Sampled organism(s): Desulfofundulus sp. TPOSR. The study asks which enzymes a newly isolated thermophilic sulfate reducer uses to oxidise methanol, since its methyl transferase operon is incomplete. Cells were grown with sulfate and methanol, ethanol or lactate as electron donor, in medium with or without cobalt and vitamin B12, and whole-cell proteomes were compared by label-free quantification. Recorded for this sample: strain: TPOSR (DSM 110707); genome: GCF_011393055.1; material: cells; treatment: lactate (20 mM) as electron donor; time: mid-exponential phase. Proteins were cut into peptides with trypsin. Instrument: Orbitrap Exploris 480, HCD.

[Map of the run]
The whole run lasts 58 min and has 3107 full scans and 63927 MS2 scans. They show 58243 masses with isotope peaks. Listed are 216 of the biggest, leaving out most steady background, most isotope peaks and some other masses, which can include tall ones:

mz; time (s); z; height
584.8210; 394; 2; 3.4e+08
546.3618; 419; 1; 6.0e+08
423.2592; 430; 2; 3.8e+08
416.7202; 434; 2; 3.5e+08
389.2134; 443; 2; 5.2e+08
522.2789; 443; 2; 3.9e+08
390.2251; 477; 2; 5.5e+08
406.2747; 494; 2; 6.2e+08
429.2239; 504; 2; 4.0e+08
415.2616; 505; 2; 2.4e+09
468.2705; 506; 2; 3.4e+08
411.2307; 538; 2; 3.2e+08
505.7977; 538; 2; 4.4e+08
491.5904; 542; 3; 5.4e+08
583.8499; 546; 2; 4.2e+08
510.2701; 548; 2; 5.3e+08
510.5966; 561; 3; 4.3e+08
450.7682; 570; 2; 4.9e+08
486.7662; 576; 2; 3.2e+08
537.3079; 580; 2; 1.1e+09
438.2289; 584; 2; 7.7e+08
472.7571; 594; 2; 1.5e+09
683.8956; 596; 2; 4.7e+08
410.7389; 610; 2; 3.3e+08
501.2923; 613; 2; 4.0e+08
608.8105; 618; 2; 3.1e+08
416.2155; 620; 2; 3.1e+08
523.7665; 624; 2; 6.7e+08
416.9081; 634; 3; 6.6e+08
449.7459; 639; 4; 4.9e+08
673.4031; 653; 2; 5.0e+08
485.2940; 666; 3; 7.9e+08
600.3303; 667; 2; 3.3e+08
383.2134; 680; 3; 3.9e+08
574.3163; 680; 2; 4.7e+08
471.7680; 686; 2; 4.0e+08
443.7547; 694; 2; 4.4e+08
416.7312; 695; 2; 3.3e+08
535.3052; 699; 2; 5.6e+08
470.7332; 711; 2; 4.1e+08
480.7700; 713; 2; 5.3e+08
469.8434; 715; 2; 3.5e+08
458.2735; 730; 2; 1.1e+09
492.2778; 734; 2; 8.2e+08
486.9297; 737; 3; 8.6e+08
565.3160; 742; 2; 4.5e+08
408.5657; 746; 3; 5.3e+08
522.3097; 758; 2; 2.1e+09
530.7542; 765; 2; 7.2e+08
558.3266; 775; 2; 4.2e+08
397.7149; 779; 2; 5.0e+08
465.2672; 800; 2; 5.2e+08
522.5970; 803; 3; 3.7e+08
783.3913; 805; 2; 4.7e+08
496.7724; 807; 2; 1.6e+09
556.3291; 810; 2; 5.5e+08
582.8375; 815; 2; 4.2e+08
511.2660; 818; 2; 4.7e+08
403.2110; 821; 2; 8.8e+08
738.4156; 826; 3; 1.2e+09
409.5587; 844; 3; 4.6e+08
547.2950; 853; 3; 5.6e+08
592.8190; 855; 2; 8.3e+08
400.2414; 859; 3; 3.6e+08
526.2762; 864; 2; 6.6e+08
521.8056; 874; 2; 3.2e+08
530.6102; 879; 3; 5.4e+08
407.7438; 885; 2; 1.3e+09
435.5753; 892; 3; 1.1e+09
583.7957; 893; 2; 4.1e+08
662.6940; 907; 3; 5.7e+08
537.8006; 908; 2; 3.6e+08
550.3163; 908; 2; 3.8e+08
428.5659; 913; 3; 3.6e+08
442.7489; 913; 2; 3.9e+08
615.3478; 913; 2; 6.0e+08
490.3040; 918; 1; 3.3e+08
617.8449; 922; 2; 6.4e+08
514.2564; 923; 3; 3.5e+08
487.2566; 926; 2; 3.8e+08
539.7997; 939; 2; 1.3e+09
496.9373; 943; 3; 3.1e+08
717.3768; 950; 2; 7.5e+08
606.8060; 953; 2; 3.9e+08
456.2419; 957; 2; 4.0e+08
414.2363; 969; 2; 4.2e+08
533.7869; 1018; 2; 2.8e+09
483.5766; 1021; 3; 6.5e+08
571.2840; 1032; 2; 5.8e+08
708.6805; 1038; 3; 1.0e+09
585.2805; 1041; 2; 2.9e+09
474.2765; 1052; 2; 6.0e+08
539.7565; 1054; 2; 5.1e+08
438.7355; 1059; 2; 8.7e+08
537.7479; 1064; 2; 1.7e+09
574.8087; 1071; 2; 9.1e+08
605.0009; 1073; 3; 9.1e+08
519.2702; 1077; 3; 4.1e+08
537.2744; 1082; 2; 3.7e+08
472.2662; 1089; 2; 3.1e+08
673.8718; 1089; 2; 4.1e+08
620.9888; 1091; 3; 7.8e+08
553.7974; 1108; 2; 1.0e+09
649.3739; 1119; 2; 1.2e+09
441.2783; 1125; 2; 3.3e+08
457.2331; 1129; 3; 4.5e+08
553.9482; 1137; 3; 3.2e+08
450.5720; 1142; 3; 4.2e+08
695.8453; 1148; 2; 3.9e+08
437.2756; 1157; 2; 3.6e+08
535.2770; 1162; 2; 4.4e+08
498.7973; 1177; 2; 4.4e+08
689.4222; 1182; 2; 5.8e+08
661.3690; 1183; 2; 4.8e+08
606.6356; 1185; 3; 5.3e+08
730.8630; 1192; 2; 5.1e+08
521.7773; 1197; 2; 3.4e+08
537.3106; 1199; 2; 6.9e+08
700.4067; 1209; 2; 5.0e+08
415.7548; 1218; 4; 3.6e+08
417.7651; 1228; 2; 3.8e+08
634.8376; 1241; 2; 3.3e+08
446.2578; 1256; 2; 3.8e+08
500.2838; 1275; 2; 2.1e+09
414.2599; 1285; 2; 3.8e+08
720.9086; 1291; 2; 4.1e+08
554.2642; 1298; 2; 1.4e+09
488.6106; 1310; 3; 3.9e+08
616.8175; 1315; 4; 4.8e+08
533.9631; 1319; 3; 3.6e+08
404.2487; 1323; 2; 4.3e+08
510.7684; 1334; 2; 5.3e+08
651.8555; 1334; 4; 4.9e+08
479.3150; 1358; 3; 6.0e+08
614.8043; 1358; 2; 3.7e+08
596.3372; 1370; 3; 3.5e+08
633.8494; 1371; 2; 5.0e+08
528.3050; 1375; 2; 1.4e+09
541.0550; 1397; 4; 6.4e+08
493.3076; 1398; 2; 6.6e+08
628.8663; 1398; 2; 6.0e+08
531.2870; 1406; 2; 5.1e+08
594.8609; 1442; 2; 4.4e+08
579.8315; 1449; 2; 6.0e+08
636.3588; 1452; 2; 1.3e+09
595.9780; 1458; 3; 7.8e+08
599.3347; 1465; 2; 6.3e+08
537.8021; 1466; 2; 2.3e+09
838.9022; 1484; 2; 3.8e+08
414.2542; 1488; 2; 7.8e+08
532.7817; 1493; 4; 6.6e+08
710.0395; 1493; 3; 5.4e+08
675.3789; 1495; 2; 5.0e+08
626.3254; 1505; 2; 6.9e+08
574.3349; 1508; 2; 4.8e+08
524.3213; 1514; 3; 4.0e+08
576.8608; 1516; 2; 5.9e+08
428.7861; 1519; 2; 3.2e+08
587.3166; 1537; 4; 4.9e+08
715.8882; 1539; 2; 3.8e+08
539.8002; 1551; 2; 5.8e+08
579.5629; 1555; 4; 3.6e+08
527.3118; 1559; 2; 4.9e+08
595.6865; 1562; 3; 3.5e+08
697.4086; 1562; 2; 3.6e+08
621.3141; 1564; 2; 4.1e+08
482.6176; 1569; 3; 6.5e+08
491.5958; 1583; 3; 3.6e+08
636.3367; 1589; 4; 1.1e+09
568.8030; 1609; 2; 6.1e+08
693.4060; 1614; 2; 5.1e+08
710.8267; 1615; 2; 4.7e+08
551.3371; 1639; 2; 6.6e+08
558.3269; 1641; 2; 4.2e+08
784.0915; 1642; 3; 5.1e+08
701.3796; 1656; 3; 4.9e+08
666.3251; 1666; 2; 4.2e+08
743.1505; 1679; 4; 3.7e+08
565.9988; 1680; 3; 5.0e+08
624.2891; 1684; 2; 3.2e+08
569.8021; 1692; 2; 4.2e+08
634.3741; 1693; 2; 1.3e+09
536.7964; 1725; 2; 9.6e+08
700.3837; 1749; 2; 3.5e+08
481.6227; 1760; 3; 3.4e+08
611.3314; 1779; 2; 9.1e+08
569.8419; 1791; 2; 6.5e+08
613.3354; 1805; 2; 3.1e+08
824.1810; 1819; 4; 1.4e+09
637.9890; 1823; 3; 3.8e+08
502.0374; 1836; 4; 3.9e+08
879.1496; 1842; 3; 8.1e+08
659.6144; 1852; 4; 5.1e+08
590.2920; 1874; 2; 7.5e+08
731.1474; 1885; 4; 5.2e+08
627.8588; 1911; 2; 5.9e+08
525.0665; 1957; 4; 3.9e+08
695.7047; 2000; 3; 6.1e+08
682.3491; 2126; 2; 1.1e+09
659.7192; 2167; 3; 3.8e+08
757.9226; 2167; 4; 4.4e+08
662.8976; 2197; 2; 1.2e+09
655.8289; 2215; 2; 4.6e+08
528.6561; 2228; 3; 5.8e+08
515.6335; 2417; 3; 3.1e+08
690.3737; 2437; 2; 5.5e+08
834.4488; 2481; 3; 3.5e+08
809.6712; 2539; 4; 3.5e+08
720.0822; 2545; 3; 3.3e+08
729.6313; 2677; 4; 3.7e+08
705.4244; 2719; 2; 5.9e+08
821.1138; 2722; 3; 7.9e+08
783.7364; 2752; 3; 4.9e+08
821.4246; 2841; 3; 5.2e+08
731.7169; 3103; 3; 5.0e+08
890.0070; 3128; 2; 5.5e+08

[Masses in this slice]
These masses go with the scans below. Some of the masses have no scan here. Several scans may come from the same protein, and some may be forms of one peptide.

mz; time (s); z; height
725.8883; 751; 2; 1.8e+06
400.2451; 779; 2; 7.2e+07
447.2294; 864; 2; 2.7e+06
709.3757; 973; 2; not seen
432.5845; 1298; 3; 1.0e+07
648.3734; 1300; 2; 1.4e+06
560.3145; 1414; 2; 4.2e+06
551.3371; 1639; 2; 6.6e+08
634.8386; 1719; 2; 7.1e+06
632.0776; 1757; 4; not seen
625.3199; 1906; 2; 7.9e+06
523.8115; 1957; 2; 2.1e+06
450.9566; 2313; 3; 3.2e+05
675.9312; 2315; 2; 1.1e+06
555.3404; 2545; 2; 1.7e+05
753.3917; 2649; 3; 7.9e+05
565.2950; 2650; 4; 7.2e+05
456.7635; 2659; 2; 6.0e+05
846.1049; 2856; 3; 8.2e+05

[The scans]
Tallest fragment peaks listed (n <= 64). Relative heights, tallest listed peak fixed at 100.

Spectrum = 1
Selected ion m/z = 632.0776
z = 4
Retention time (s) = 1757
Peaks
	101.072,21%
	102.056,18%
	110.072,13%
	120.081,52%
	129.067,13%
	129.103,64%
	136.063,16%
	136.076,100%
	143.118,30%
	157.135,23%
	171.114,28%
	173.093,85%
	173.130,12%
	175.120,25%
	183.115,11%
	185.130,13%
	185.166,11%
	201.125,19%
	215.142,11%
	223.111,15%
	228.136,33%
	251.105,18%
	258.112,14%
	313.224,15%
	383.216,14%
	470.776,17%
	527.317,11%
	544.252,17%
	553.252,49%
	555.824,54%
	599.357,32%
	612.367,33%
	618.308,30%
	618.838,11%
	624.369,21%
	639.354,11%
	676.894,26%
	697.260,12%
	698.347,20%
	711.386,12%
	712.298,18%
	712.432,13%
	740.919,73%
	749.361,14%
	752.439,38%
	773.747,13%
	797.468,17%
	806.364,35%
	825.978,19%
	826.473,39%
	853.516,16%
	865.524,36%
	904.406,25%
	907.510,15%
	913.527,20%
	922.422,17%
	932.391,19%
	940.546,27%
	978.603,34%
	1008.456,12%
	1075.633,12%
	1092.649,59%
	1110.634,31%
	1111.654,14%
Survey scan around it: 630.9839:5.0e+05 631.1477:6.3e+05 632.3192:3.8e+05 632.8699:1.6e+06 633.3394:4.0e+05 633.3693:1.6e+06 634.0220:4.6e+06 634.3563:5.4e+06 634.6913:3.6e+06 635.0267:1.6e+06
Sequence: FTDGYQYGLGAEIGISTQKLHAR
Chance of being right: 0.99
From: Gamma-glutamyl phosphate reductase (proA, A0A1M6FHS5, Desulfofundulus thermosubterraneus)
Annotated peaks: y1 at 175.120 | y3 at 383.216 | y7 at 853.516 | y8 at 940.546 | y8++ at 470.776 | y9++ at 527.317 | y10 at 1110.634 | y10++ at 555.824 | y11++ at 612.367 | y12++ at 676.894 | y14++ at 740.919 | y15++ at 797.468 | y16++ at 825.978 | y17++ at 907.510 | b6 at 712.298 | b8 at 932.391 | y10-H2O at 1092.649 | int GLG at 228.136 | int GAE at 258.112 | imm Q at 101.072 | imm E at 102.056 | imm H at 110.072 | imm F at 120.081 | imm Y at 136.076

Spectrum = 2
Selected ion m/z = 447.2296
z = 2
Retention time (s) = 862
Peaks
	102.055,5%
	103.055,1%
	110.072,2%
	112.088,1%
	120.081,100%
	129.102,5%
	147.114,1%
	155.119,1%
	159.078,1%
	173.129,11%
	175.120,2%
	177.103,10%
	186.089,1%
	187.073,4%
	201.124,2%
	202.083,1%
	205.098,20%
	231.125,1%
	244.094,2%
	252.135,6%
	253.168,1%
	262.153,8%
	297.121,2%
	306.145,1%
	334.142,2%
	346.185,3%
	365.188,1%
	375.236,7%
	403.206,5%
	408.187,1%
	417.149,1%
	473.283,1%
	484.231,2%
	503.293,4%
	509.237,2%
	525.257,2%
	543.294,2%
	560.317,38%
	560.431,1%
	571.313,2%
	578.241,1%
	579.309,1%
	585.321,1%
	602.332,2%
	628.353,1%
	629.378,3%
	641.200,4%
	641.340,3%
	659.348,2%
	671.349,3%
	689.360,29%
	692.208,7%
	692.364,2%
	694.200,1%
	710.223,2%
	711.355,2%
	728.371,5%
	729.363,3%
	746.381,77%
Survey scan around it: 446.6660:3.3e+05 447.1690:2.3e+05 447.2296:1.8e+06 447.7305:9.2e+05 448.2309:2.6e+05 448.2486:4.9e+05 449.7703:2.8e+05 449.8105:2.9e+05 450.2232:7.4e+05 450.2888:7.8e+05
Sequence: FGEGQIRS
Chance of being right: 0.99
From: Gamma-glutamyl phosphate reductase (proA, A0A1M6FHS5, Desulfofundulus thermosubterraneus)
Annotated peaks: y2 at 262.153 | y3 at 375.236 | y4 at 503.293 | y5 at 560.317 | y6 at 689.360 | y7 at 746.381 | b2 at 205.098 | b3 at 334.142 | y5-NH3 at 543.294 | y6-H2O at 671.349 | y7-H2O at 728.371 | a2 at 177.103 | a3 at 306.145 | int GE-CO at 159.078 | int GQ at 186.089 | int GE at 187.073 | int GEG at 244.094 | imm E at 102.055 | imm R-NH3 at 112.088 | imm F at 120.081

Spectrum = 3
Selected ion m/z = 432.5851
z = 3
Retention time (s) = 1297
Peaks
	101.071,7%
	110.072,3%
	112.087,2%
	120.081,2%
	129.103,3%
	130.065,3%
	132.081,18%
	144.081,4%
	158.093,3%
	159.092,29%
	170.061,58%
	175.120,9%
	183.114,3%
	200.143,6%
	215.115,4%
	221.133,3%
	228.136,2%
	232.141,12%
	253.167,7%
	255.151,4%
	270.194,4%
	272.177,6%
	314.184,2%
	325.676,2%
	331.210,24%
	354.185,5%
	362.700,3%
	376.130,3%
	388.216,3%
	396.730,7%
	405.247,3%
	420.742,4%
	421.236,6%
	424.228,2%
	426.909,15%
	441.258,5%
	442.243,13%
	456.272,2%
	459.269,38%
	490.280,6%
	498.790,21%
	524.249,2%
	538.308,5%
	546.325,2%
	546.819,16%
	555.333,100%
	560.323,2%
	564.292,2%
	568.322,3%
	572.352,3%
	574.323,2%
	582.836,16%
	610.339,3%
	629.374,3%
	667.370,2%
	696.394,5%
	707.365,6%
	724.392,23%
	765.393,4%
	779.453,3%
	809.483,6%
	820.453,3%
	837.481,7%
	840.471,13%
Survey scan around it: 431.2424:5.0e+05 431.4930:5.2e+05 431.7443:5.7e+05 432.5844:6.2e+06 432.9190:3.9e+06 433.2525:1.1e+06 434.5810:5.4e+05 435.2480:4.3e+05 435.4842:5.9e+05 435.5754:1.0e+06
Sequence: WLRPNGLQVGR
Chance of being right: 0.99
From: Gamma-glutamyl phosphate reductase (proA, A0A1M6FHS5, Desulfofundulus thermosubterraneus)
Annotated peaks: y1 at 175.120 | y2 at 232.141 | y3 at 331.210 | y4 at 459.269 | y5 at 572.352 | y6 at 629.374 | y8 at 840.471 | y8++ at 420.742 | y9++ at 498.790 | y10++ at 555.333 | b3 at 456.272 | b5 at 667.370 | b6 at 724.392 | b6++ at 362.700 | b7 at 837.481 | y1-NH3 at 158.093 | y2-NH3 at 215.115 | y3-NH3 at 314.184 | y4-H2O at 441.258 | y4-NH3 at 442.243 | y9-NH3++ at 490.280 | y10-NH3++ at 546.819 | b5-NH3++ at 325.676 | b6-NH3 at 707.365 | b6-NH3++ at 354.185 | b7-NH3 at 820.453 | a2 at 272.177 | a6 at 696.394 | a7 at 809.483 | prec-NH3+++ at 426.909 | int QV at 228.136 | int LR at 270.194 | imm Q at 101.071 | imm R-NH3 at 112.087 | imm W at 159.092

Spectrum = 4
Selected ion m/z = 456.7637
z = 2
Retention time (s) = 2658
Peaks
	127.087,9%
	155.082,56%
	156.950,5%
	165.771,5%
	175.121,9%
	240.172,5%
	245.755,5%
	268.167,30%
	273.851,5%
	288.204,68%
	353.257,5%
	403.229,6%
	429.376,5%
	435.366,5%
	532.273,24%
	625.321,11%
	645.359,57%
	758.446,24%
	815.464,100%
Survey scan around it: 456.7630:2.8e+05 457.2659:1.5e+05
Sequence: PGLLEDLR
Chance of being right: 0.99
From: Gamma-glutamyl phosphate reductase (proA, A0A1M6FHS5, Desulfofundulus thermosubterraneus)
Annotated peaks: y1 at 175.121 | y2 at 288.204 | y3 at 403.229 | y4 at 532.273 | y5 at 645.359 | y6 at 758.446 | y7 at 815.464 | b2 at 155.082 | b3 at 268.167 | b6 at 625.321 | a2 at 127.087 | a3 at 240.172

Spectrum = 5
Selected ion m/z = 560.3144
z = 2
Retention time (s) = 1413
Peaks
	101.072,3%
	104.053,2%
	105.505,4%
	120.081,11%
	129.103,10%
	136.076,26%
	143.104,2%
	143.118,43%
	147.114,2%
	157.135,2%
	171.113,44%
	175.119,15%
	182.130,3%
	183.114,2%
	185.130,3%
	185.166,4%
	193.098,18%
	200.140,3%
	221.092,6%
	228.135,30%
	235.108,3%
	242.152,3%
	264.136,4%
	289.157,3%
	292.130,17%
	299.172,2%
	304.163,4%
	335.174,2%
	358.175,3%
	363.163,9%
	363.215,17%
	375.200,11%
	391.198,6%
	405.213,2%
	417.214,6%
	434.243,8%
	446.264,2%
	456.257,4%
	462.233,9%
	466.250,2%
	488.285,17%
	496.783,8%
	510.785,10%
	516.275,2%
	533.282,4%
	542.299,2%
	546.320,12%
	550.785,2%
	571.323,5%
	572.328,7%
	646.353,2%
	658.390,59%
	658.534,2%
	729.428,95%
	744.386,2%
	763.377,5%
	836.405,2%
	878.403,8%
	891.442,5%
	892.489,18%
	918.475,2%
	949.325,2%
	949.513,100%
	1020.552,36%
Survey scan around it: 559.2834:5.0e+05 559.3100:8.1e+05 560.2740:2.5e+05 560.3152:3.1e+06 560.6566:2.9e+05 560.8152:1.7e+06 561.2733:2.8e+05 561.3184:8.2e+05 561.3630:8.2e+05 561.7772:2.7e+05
Sequence: VAGYAVALAER
Chance of being right: 0.99
From: Diguanylate cyclase (GGDEF) domain-containing protein/HDIG domain-containing protein (SAMN02745219_00209, A0A1M6AMY1, Desulfofundulus thermosubterraneus)
Annotated peaks: y1 at 175.119 | y2 at 304.163 | y3 at 375.200 | y4 at 488.285 | y6 at 658.390 | y7 at 729.428 | y8 at 892.489 | y9 at 949.513 | y10 at 1020.552 | b2 at 171.113 | b3 at 228.135 | b4 at 391.198 | b5 at 462.233 | y3-NH3 at 358.175 | y5-NH3 at 542.299 | y9-H2O++ at 466.250 | a2 at 143.118 | a3 at 200.140 | a5 at 434.243 | int AL-CO at 157.135 | int AL at 185.130 | int GY-CO at 193.098 | int GY at 221.092 | int YA at 235.108 | int AVA at 242.152 | int AGY at 292.130 | int YAVA at 405.213 | imm Y at 136.076

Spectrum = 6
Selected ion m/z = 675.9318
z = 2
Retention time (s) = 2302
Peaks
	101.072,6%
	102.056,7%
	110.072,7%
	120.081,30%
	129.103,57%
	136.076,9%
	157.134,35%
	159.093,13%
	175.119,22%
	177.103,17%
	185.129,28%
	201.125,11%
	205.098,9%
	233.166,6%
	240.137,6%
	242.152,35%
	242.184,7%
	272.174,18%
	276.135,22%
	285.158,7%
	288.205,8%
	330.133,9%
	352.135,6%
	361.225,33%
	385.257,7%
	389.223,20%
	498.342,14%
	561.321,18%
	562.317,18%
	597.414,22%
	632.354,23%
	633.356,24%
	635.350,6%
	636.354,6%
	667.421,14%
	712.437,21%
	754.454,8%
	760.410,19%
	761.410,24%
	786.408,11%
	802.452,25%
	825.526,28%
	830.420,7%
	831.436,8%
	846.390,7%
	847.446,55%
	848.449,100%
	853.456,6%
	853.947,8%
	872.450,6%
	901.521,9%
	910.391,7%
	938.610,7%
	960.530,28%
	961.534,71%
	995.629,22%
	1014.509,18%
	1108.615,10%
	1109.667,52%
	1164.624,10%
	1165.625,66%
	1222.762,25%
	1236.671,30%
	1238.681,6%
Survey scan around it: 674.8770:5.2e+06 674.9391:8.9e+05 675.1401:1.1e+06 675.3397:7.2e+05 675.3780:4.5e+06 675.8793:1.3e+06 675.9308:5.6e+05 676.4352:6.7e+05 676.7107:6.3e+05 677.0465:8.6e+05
Sequence: KLNGLLDVLIPR
Chance of being right: 0.99
From: Gamma-glutamyl phosphate reductase (proA, A0A1M6FHS5, Desulfofundulus thermosubterraneus)
Annotated peaks: y1 at 175.119 | y2 at 272.174 | y3 at 385.257 | y4 at 498.342 | y5 at 597.414 | y6 at 712.437 | y7 at 825.526 | y8 at 938.610 | y9 at 995.629 | y10 at 1109.667 | y11 at 1222.762 | b2 at 242.184 | b7 at 754.454 | prec-NH3++ at 667.421 | int LNG at 285.158

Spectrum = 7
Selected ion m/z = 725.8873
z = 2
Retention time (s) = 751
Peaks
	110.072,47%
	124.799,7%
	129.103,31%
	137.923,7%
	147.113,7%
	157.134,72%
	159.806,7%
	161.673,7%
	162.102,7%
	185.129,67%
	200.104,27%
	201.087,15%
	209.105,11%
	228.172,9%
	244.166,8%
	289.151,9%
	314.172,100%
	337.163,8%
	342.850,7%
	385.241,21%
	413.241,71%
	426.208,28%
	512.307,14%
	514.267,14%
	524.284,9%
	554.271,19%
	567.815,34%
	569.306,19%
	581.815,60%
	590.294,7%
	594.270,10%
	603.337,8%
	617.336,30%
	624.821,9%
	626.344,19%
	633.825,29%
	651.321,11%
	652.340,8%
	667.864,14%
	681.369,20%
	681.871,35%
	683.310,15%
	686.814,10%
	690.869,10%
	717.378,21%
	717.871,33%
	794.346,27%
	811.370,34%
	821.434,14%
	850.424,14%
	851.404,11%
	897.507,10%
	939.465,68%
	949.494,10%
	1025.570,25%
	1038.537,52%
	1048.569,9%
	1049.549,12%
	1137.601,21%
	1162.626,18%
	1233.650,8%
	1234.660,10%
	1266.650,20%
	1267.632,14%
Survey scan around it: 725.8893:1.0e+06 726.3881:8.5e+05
Sequence: no peptide assigned

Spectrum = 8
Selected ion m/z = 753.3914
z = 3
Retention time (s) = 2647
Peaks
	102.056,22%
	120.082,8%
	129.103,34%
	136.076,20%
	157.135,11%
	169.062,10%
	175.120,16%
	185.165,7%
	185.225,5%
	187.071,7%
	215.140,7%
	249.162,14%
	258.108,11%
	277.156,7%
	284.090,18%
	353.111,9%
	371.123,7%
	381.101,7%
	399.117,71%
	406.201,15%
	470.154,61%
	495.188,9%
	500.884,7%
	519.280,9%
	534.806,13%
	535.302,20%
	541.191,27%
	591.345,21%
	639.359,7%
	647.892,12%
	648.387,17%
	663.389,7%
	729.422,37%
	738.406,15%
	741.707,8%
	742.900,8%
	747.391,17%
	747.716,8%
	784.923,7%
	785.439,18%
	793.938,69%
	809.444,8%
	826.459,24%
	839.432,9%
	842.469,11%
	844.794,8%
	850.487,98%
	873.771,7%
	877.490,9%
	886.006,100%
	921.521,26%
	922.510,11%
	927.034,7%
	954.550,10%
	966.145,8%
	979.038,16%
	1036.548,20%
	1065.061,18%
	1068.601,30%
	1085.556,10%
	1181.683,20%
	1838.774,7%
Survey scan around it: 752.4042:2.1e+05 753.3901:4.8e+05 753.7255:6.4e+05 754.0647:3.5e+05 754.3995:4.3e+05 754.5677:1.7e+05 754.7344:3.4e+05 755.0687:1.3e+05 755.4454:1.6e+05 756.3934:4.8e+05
Sequence: EGDDAALEYLINKYKNFVR
Chance of being right: 0.99
From: RNA polymerase, sigma 30 subunit, SigH (SAMN02745219_01614, A0A1M6G3L6, Desulfofundulus thermosubterraneus)
Annotated peaks: y1 at 175.120 | y4 at 535.302 | y5 at 663.389 | y6 at 826.459 | y7 at 954.550 | y8 at 1068.601 | y8++ at 534.806 | y9 at 1181.683 | y9++ at 591.345 | y10++ at 647.892 | y11++ at 729.422 | y12++ at 793.938 | y13++ at 850.487 | y14++ at 886.006 | y15++ at 921.521 | y16++ at 979.038 | y17++ at 1036.548 | y18++ at 1065.061 | b2 at 187.071 | y6-NH3 at 809.444 | y12-NH3++ at 785.439 | y14-NH3++ at 877.490 | b2-H2O at 169.062 | b3-H2O at 284.090 | b4-H2O at 399.117 | b5-H2O at 470.154 | b6-H2O at 541.191 | a1 at 102.056 | prec-H2O+++ at 747.391 | prec-NH3+++ at 747.716 | int YL-CO at 249.162 | int DAA at 258.108 | int YL at 277.156 | int LEY at 406.201 | int LEYL at 519.280 | imm F at 120.082 | imm Y at 136.076

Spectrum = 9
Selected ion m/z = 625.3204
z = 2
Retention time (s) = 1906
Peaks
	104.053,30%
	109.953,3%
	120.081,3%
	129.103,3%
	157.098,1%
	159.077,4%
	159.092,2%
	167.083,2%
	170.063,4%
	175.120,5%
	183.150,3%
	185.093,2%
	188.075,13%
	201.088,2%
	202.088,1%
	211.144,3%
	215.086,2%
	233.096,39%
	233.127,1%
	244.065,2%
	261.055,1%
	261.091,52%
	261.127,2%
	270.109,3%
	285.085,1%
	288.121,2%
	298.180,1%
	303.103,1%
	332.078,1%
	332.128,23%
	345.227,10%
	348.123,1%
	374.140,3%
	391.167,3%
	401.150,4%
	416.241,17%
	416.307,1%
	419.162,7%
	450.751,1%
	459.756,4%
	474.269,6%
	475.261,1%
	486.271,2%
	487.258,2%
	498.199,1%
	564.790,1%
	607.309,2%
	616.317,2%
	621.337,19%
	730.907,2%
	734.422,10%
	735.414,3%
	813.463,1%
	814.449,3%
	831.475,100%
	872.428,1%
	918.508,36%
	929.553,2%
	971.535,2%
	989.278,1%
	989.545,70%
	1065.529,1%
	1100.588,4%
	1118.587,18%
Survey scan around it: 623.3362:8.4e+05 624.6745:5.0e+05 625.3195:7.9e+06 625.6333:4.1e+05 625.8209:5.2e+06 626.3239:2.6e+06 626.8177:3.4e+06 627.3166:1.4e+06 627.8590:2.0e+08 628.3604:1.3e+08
Sequence: no confident match

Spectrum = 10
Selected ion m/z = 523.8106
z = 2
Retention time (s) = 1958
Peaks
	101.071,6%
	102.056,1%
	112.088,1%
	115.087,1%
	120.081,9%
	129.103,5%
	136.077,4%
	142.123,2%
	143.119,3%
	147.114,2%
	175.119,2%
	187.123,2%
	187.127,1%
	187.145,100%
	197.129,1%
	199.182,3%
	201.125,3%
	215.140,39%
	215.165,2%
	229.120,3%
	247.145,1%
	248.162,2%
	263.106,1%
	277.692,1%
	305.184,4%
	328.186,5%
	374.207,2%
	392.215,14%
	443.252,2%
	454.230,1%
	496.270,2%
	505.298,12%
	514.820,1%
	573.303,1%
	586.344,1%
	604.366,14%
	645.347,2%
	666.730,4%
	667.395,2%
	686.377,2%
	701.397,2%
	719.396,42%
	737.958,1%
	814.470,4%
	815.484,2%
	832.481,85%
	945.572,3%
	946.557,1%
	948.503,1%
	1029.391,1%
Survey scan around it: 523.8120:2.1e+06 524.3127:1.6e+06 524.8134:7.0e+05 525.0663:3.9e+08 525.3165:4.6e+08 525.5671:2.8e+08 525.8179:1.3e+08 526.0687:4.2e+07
Sequence: TLLDVISGTK
Chance of being right: 0.99
From: a variant or close relative of RNA polymerase, sigma 30 subunit, SigH (SAMN02745219_01614, A0A1M6G3L6, Desulfofundulus thermosubterraneus)
Annotated peaks: y1 at 147.114 | y2 at 248.162 | y3 at 305.184 | y4 at 392.215 | y5 at 505.298 | y6 at 604.366 | y7 at 719.396 | y8 at 832.481 | y9 at 945.572 | b2 at 215.140 | b4 at 443.252 | y1-H2O at 129.103 | y4-H2O at 374.207 | y8-H2O at 814.470 | b2-H2O at 197.129 | a2 at 187.145 | int IS at 201.125 | int LD at 229.120 | int LDV at 328.186

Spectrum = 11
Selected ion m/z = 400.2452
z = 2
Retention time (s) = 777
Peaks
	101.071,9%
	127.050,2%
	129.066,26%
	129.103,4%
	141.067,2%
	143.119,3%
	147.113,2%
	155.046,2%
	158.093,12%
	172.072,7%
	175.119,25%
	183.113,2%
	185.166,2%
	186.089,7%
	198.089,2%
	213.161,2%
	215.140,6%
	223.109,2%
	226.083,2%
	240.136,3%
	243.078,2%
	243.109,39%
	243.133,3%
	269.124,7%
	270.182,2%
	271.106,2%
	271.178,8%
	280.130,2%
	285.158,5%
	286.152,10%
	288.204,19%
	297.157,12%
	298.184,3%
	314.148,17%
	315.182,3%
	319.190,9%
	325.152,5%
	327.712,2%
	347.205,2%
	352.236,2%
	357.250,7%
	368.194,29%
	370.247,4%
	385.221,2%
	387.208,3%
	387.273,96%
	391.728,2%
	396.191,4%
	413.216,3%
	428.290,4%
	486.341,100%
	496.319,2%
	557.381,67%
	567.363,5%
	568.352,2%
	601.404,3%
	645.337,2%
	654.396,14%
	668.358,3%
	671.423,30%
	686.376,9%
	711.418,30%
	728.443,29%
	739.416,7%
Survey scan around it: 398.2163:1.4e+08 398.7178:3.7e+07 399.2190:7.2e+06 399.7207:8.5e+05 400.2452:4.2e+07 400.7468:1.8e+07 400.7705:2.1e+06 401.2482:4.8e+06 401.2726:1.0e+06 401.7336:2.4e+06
Sequence: AGNAVVLR
Chance of being right: 0.99
From: Gamma-glutamyl phosphate reductase (proA, A0A1M6FHS5, Desulfofundulus thermosubterraneus)
Annotated peaks: y1 at 175.119 | y2 at 288.204 | y3 at 387.273 | y4 at 486.341 | y5 at 557.381 | y6 at 671.423 | y7 at 728.443 | b2 at 129.066 | b3 at 243.109 | b4 at 314.148 | b5 at 413.216 | y1-NH3 at 158.093 | y2-NH3 at 271.178 | y3-NH3 at 370.247 | y6-NH3 at 654.396 | y7-NH3 at 711.418 | b3-NH3 at 226.083 | b5-NH3 at 396.191 | a2 at 101.071 | a4 at 286.152 | a5 at 385.221 | prec-NH3++ at 391.728 | int GN at 172.072 | int VL-CO at 185.166 | int NA at 186.089 | int VL at 213.161 | int AVV at 270.182 | int NAV at 285.158

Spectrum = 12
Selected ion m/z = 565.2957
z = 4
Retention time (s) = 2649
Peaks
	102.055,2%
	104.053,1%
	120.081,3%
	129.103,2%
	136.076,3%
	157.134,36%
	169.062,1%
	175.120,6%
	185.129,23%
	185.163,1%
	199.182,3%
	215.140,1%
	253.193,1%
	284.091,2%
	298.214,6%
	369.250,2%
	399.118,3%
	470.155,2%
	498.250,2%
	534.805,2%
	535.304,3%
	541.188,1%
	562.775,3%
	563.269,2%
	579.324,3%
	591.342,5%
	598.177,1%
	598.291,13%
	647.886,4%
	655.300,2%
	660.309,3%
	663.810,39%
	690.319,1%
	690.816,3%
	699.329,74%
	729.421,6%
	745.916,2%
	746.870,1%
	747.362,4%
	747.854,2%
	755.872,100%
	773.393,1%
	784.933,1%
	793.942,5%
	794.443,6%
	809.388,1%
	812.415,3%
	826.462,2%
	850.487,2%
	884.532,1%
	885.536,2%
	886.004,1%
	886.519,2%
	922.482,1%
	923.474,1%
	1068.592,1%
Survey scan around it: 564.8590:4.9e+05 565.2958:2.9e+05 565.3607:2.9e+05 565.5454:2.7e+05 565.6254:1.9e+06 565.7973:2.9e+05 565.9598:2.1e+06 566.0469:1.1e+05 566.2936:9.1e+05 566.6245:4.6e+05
Same neutral mass as scan 8, at another charge and at about the same time. The peaks in common include scan 8's y8, y8++, y9++, y10++, y11++, y12++, y13++ and y14++.
Sequence: EGDDAALEYLINKYKNFVR
Chance of being right: 0.90
From: RNA polymerase, sigma 30 subunit, SigH (SAMN02745219_01614, A0A1M6G3L6, Desulfofundulus thermosubterraneus)
Annotated peaks: y1 at 175.120 | y4 at 535.304 | y6 at 826.462 | y8 at 1068.592 | y8++ at 534.805 | y9++ at 591.342 | y10++ at 647.886 | y11++ at 729.421 | y12++ at 793.942 | y13++ at 850.487 | y14++ at 886.004 | y12-H2O++ at 784.933 | b2-H2O at 169.062 | b3-H2O at 284.091 | b4-H2O at 399.118 | b5-H2O at 470.155 | b6-H2O at 541.188 | a1 at 102.055 | imm F at 120.081 | imm Y at 136.076 | y12++ isotope at 794.443

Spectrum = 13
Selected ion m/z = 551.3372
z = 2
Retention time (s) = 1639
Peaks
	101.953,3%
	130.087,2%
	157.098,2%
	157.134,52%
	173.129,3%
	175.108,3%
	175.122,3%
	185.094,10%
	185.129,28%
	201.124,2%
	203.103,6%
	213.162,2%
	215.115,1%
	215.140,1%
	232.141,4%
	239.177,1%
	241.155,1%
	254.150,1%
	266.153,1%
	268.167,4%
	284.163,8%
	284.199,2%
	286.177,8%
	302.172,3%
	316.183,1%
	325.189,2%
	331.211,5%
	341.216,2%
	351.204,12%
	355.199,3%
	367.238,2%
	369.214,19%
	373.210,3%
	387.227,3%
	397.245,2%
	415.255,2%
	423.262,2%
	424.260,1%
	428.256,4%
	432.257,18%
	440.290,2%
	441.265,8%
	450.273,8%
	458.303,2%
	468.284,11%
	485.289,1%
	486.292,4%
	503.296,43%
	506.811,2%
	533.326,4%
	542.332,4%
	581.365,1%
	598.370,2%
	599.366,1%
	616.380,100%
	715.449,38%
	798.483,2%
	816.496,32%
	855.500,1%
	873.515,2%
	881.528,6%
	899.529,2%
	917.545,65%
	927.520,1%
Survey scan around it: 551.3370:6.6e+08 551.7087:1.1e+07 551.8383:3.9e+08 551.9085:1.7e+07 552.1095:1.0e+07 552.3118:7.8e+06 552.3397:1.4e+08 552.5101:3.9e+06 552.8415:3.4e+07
Sequence: RQTVIVSAAR isolated at M+1
Chance of being right: 0.95
From: a variant or close relative of acetyl-CoA C-acetyltransferase (SAMN02745219_03168, A0A1M6LK81, Desulfofundulus thermosubterraneus)
Annotated peaks: y1 at 175.122 | y5 at 503.296 | y6 at 616.380 | y7 at 715.449 | y8 at 816.496 | b4 at 485.289 | b5 at 598.370 | b8 at 855.500 | b8++ at 428.256 | y8-H2O at 798.483

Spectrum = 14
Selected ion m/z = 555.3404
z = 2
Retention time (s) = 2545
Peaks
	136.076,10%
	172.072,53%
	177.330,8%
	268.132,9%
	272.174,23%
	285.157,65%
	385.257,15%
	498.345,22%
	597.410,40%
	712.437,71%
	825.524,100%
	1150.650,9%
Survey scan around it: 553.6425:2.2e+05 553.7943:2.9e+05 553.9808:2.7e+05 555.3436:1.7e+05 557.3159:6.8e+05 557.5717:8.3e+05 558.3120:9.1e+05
Against scan 6, this peptide measures about 241.18 Da lighter. Shared peaks include that scan's y2, y3, y4, y5, y6 and y7.
Sequence: NGLLDVLIPR
Chance of being right: 0.99
From: Gamma-glutamyl phosphate reductase (proA, A0A1M6FHS5, Desulfofundulus thermosubterraneus)
Annotated peaks: y2 at 272.174 | y3 at 385.257 | y4 at 498.345 | y5 at 597.410 | y6 at 712.437 | y7 at 825.524 | b2 at 172.072 | b3 at 285.157 | b3-NH3 at 268.132

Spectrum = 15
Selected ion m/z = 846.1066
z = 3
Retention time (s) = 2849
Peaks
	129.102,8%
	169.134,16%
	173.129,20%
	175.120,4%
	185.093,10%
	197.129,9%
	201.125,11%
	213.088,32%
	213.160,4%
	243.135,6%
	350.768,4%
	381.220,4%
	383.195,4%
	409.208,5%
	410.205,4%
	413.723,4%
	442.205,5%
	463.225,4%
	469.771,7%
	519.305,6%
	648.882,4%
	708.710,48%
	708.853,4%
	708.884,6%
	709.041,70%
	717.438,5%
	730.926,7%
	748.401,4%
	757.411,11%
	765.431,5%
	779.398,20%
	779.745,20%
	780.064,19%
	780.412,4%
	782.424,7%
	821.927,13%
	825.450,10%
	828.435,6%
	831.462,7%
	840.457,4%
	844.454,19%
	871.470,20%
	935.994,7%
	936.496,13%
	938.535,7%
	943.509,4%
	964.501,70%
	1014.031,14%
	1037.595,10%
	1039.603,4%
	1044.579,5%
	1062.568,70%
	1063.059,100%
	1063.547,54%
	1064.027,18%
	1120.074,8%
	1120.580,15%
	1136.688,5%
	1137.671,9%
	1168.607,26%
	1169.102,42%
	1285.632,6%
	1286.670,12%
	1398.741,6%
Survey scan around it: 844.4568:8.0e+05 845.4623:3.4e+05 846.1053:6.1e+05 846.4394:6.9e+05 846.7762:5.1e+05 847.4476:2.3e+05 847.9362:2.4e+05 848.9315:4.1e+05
Sequence: SLPDPVGEVESMWLRPNGLQVGR
Chance of being right: 0.99
From: Gamma-glutamyl phosphate reductase (proA, A0A1M6FHS5, Desulfofundulus thermosubterraneus)
Annotated peaks: y1 at 175.120 | y8 at 840.457 | y13++ at 757.411 | y14++ at 821.927 | y15++ at 871.470 | y16++ at 935.994 | y17++ at 964.501 | y18++ at 1014.031 | y19++ at 1062.568 | y20++ at 1120.074 | y21++ at 1168.607 | y21+++ at 779.398 | b2 at 201.125 | y13-H2O++ at 748.401 | a2 at 173.129 | int PVGE at 383.195 | int PDPV at 409.208 | y16++ isotope at 936.496 | y20++ isotope at 1120.580 | y21++ isotope at 1169.102

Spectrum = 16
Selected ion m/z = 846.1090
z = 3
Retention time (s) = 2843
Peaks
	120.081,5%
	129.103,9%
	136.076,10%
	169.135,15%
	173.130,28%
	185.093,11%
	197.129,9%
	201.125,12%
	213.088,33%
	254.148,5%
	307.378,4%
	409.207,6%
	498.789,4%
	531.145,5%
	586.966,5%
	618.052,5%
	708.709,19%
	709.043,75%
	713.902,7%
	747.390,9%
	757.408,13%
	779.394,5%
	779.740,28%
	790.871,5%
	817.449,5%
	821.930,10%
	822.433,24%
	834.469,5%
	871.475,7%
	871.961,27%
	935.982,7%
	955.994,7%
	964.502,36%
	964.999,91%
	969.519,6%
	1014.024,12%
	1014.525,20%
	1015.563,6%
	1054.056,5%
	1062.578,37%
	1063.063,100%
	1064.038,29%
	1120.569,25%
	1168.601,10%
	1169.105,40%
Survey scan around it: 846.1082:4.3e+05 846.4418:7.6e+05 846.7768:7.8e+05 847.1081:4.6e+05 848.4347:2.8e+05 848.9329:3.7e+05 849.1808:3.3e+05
Same precursor as scan 15 and at about the same time. Recurring here: scan 15's b2, y13++, y14++, y15++, y16++, y17++, y18++ and y21++.
Sequence: SLPDPVGEVESMWLRPNGLQVGR
Chance of being right: 0.90
From: Gamma-glutamyl phosphate reductase (proA, A0A1M6FHS5, Desulfofundulus thermosubterraneus)
Annotated peaks: y9++ at 498.789 | y12++ at 713.902 | y13++ at 757.408 | y14++ at 821.930 | y15++ at 871.475 | y16++ at 935.982 | y17++ at 964.502 | y18++ at 1014.024 | y21++ at 1168.601 | b2 at 201.125 | y17-NH3++ at 955.994 | y19-NH3++ at 1054.056 | a2 at 173.130 | y18++ isotope at 1014.525

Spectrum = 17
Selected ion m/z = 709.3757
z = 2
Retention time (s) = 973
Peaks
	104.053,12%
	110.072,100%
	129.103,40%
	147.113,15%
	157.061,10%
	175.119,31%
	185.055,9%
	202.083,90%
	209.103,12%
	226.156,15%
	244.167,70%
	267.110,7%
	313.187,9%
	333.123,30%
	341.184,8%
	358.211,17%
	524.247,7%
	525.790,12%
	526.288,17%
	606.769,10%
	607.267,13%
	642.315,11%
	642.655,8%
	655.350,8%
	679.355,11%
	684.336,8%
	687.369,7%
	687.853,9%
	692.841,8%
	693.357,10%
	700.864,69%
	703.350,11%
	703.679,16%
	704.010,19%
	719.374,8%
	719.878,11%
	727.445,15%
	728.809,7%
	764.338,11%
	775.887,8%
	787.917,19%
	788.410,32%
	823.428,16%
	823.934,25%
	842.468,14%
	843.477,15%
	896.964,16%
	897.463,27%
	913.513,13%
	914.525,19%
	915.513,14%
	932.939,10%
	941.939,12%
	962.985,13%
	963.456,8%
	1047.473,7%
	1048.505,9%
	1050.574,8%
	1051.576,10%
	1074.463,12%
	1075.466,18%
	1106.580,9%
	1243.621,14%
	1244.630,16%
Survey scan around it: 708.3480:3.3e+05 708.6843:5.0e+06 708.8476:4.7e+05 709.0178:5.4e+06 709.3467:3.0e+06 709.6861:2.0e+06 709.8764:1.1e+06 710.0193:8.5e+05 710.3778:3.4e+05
Sequence: RLLEYTAMQHR
Chance of being right: 0.85
From: Uncharacterized protein (GFC01_13380, A0A6N7IT51, Desulfofundulus thermobenzoicus)
Annotated peaks: y1 at 175.119 | y5 at 642.315 | b9 at 1106.580 | b10 at 1243.621 | y10-NH3 at 1244.630 | prec-NH3++ at 700.864 | imm M at 104.053 | imm H at 110.072

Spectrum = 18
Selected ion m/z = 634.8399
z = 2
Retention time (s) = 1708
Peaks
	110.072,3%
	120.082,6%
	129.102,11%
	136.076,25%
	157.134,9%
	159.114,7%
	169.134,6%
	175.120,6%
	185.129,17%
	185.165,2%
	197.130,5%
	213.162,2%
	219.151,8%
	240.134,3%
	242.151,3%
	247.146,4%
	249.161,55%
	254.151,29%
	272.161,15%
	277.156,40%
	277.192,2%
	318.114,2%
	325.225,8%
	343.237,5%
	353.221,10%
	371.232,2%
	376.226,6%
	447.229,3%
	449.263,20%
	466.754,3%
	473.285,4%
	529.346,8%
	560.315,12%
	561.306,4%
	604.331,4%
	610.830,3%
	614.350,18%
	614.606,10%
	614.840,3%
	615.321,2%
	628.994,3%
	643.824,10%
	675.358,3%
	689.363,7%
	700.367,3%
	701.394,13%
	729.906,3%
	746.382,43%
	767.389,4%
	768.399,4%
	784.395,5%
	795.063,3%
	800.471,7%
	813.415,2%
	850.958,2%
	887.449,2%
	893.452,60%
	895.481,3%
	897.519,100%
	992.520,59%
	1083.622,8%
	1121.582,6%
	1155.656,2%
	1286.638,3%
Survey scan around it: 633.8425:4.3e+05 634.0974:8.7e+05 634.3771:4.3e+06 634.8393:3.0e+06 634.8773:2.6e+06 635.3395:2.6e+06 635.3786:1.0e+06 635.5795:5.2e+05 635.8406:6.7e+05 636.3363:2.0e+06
Relative to scan 2, this peptide measures about 375.22 Da heavier. The peaks in common include scan 2's y5, y6 and y7.
Sequence: YIVFGEGQIRS
Chance of being right: 0.99
From: Gamma-glutamyl phosphate reductase (proA, A0A1M6FHS5, Desulfofundulus thermosubterraneus)
Annotated peaks: y5 at 560.315 | y6 at 689.363 | y7 at 746.382 | y8 at 893.452 | y8++ at 447.229 | y9 at 992.520 | b2 at 277.156 | b3 at 376.226 | a2 at 249.161 | int IV-CO at 185.165 | int IV at 213.162 | int VF-CO at 219.151 | int QI at 242.151 | int VF at 247.146 | imm F at 120.082 | imm Y at 136.076
Probable second peptide in the scan: IASVPVGDALIGR/2 at m/z 634.37, with y1 at 175.120 | b2 at 185.129 | b3 at 272.161 | b4 at 371.232 | y5 at 529.346 | y7 at 701.394 | y9 at 897.519 | y11 at 1083.622

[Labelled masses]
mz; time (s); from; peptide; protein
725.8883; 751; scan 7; no label; -
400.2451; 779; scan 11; AGNAVVLR; proA
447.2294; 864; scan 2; FGEGQIRS; proA
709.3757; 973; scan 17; RLLEYTAMQHR; Uncharacterized protein (A0A6N7IT51)
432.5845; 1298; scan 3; WLRPNGLQVGR; proA
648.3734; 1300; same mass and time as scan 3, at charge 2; WLRPNGLQVGR; proA
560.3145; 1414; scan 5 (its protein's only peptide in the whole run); VAGYAVALAER; Diguanylate cyclase (GGDEF) domain-containing protein/HDIG domain-containing protein (A0A1M6AMY1) (rests on one peptide)
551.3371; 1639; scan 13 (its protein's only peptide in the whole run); RQTVIVSAAR isolated at M+1; a variant or close relative of acetyl-CoA C-acetyltransferase (A0A1M6LK81) (rests on one peptide)
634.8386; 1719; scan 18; YIVFGEGQIRS; proA
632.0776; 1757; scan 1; FTDGYQYGLGAEIGISTQKLHAR; proA
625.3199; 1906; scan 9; no label; -
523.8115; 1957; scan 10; TLLDVISGTK; a variant or close relative of RNA polymerase, sigma 30 subunit, SigH (A0A1M6G3L6)
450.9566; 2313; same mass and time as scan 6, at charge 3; KLNGLLDVLIPR; proA
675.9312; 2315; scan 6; KLNGLLDVLIPR; proA
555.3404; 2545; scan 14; NGLLDVLIPR; proA
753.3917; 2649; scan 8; EGDDAALEYLINKYKNFVR; RNA polymerase, sigma 30 subunit, SigH (A0A1M6G3L6)
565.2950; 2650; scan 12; EGDDAALEYLINKYKNFVR; RNA polymerase, sigma 30 subunit, SigH (A0A1M6G3L6)
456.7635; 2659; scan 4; PGLLEDLR; proA
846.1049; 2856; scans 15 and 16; SLPDPVGEVESMWLRPNGLQVGR; proA

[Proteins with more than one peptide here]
- Scans 1, 2, 3, 4, 6, 11, 14, 15, 16 and 18: 9 peptides of Gamma-glutamyl phosphate reductase (proA, A0A1M6FHS5, Desulfofundulus thermosubterraneus). These scans cover residues 92-114, 143-150, 196-207, 278-285, 375-397 and 410-420 of its 420 residues.
- Scans 8, 10 and 12: 2 peptides of RNA polymerase, sigma 30 subunit, SigH (SAMN02745219_01614, A0A1M6G3L6, Desulfofundulus thermosubterraneus) or of its close relatives.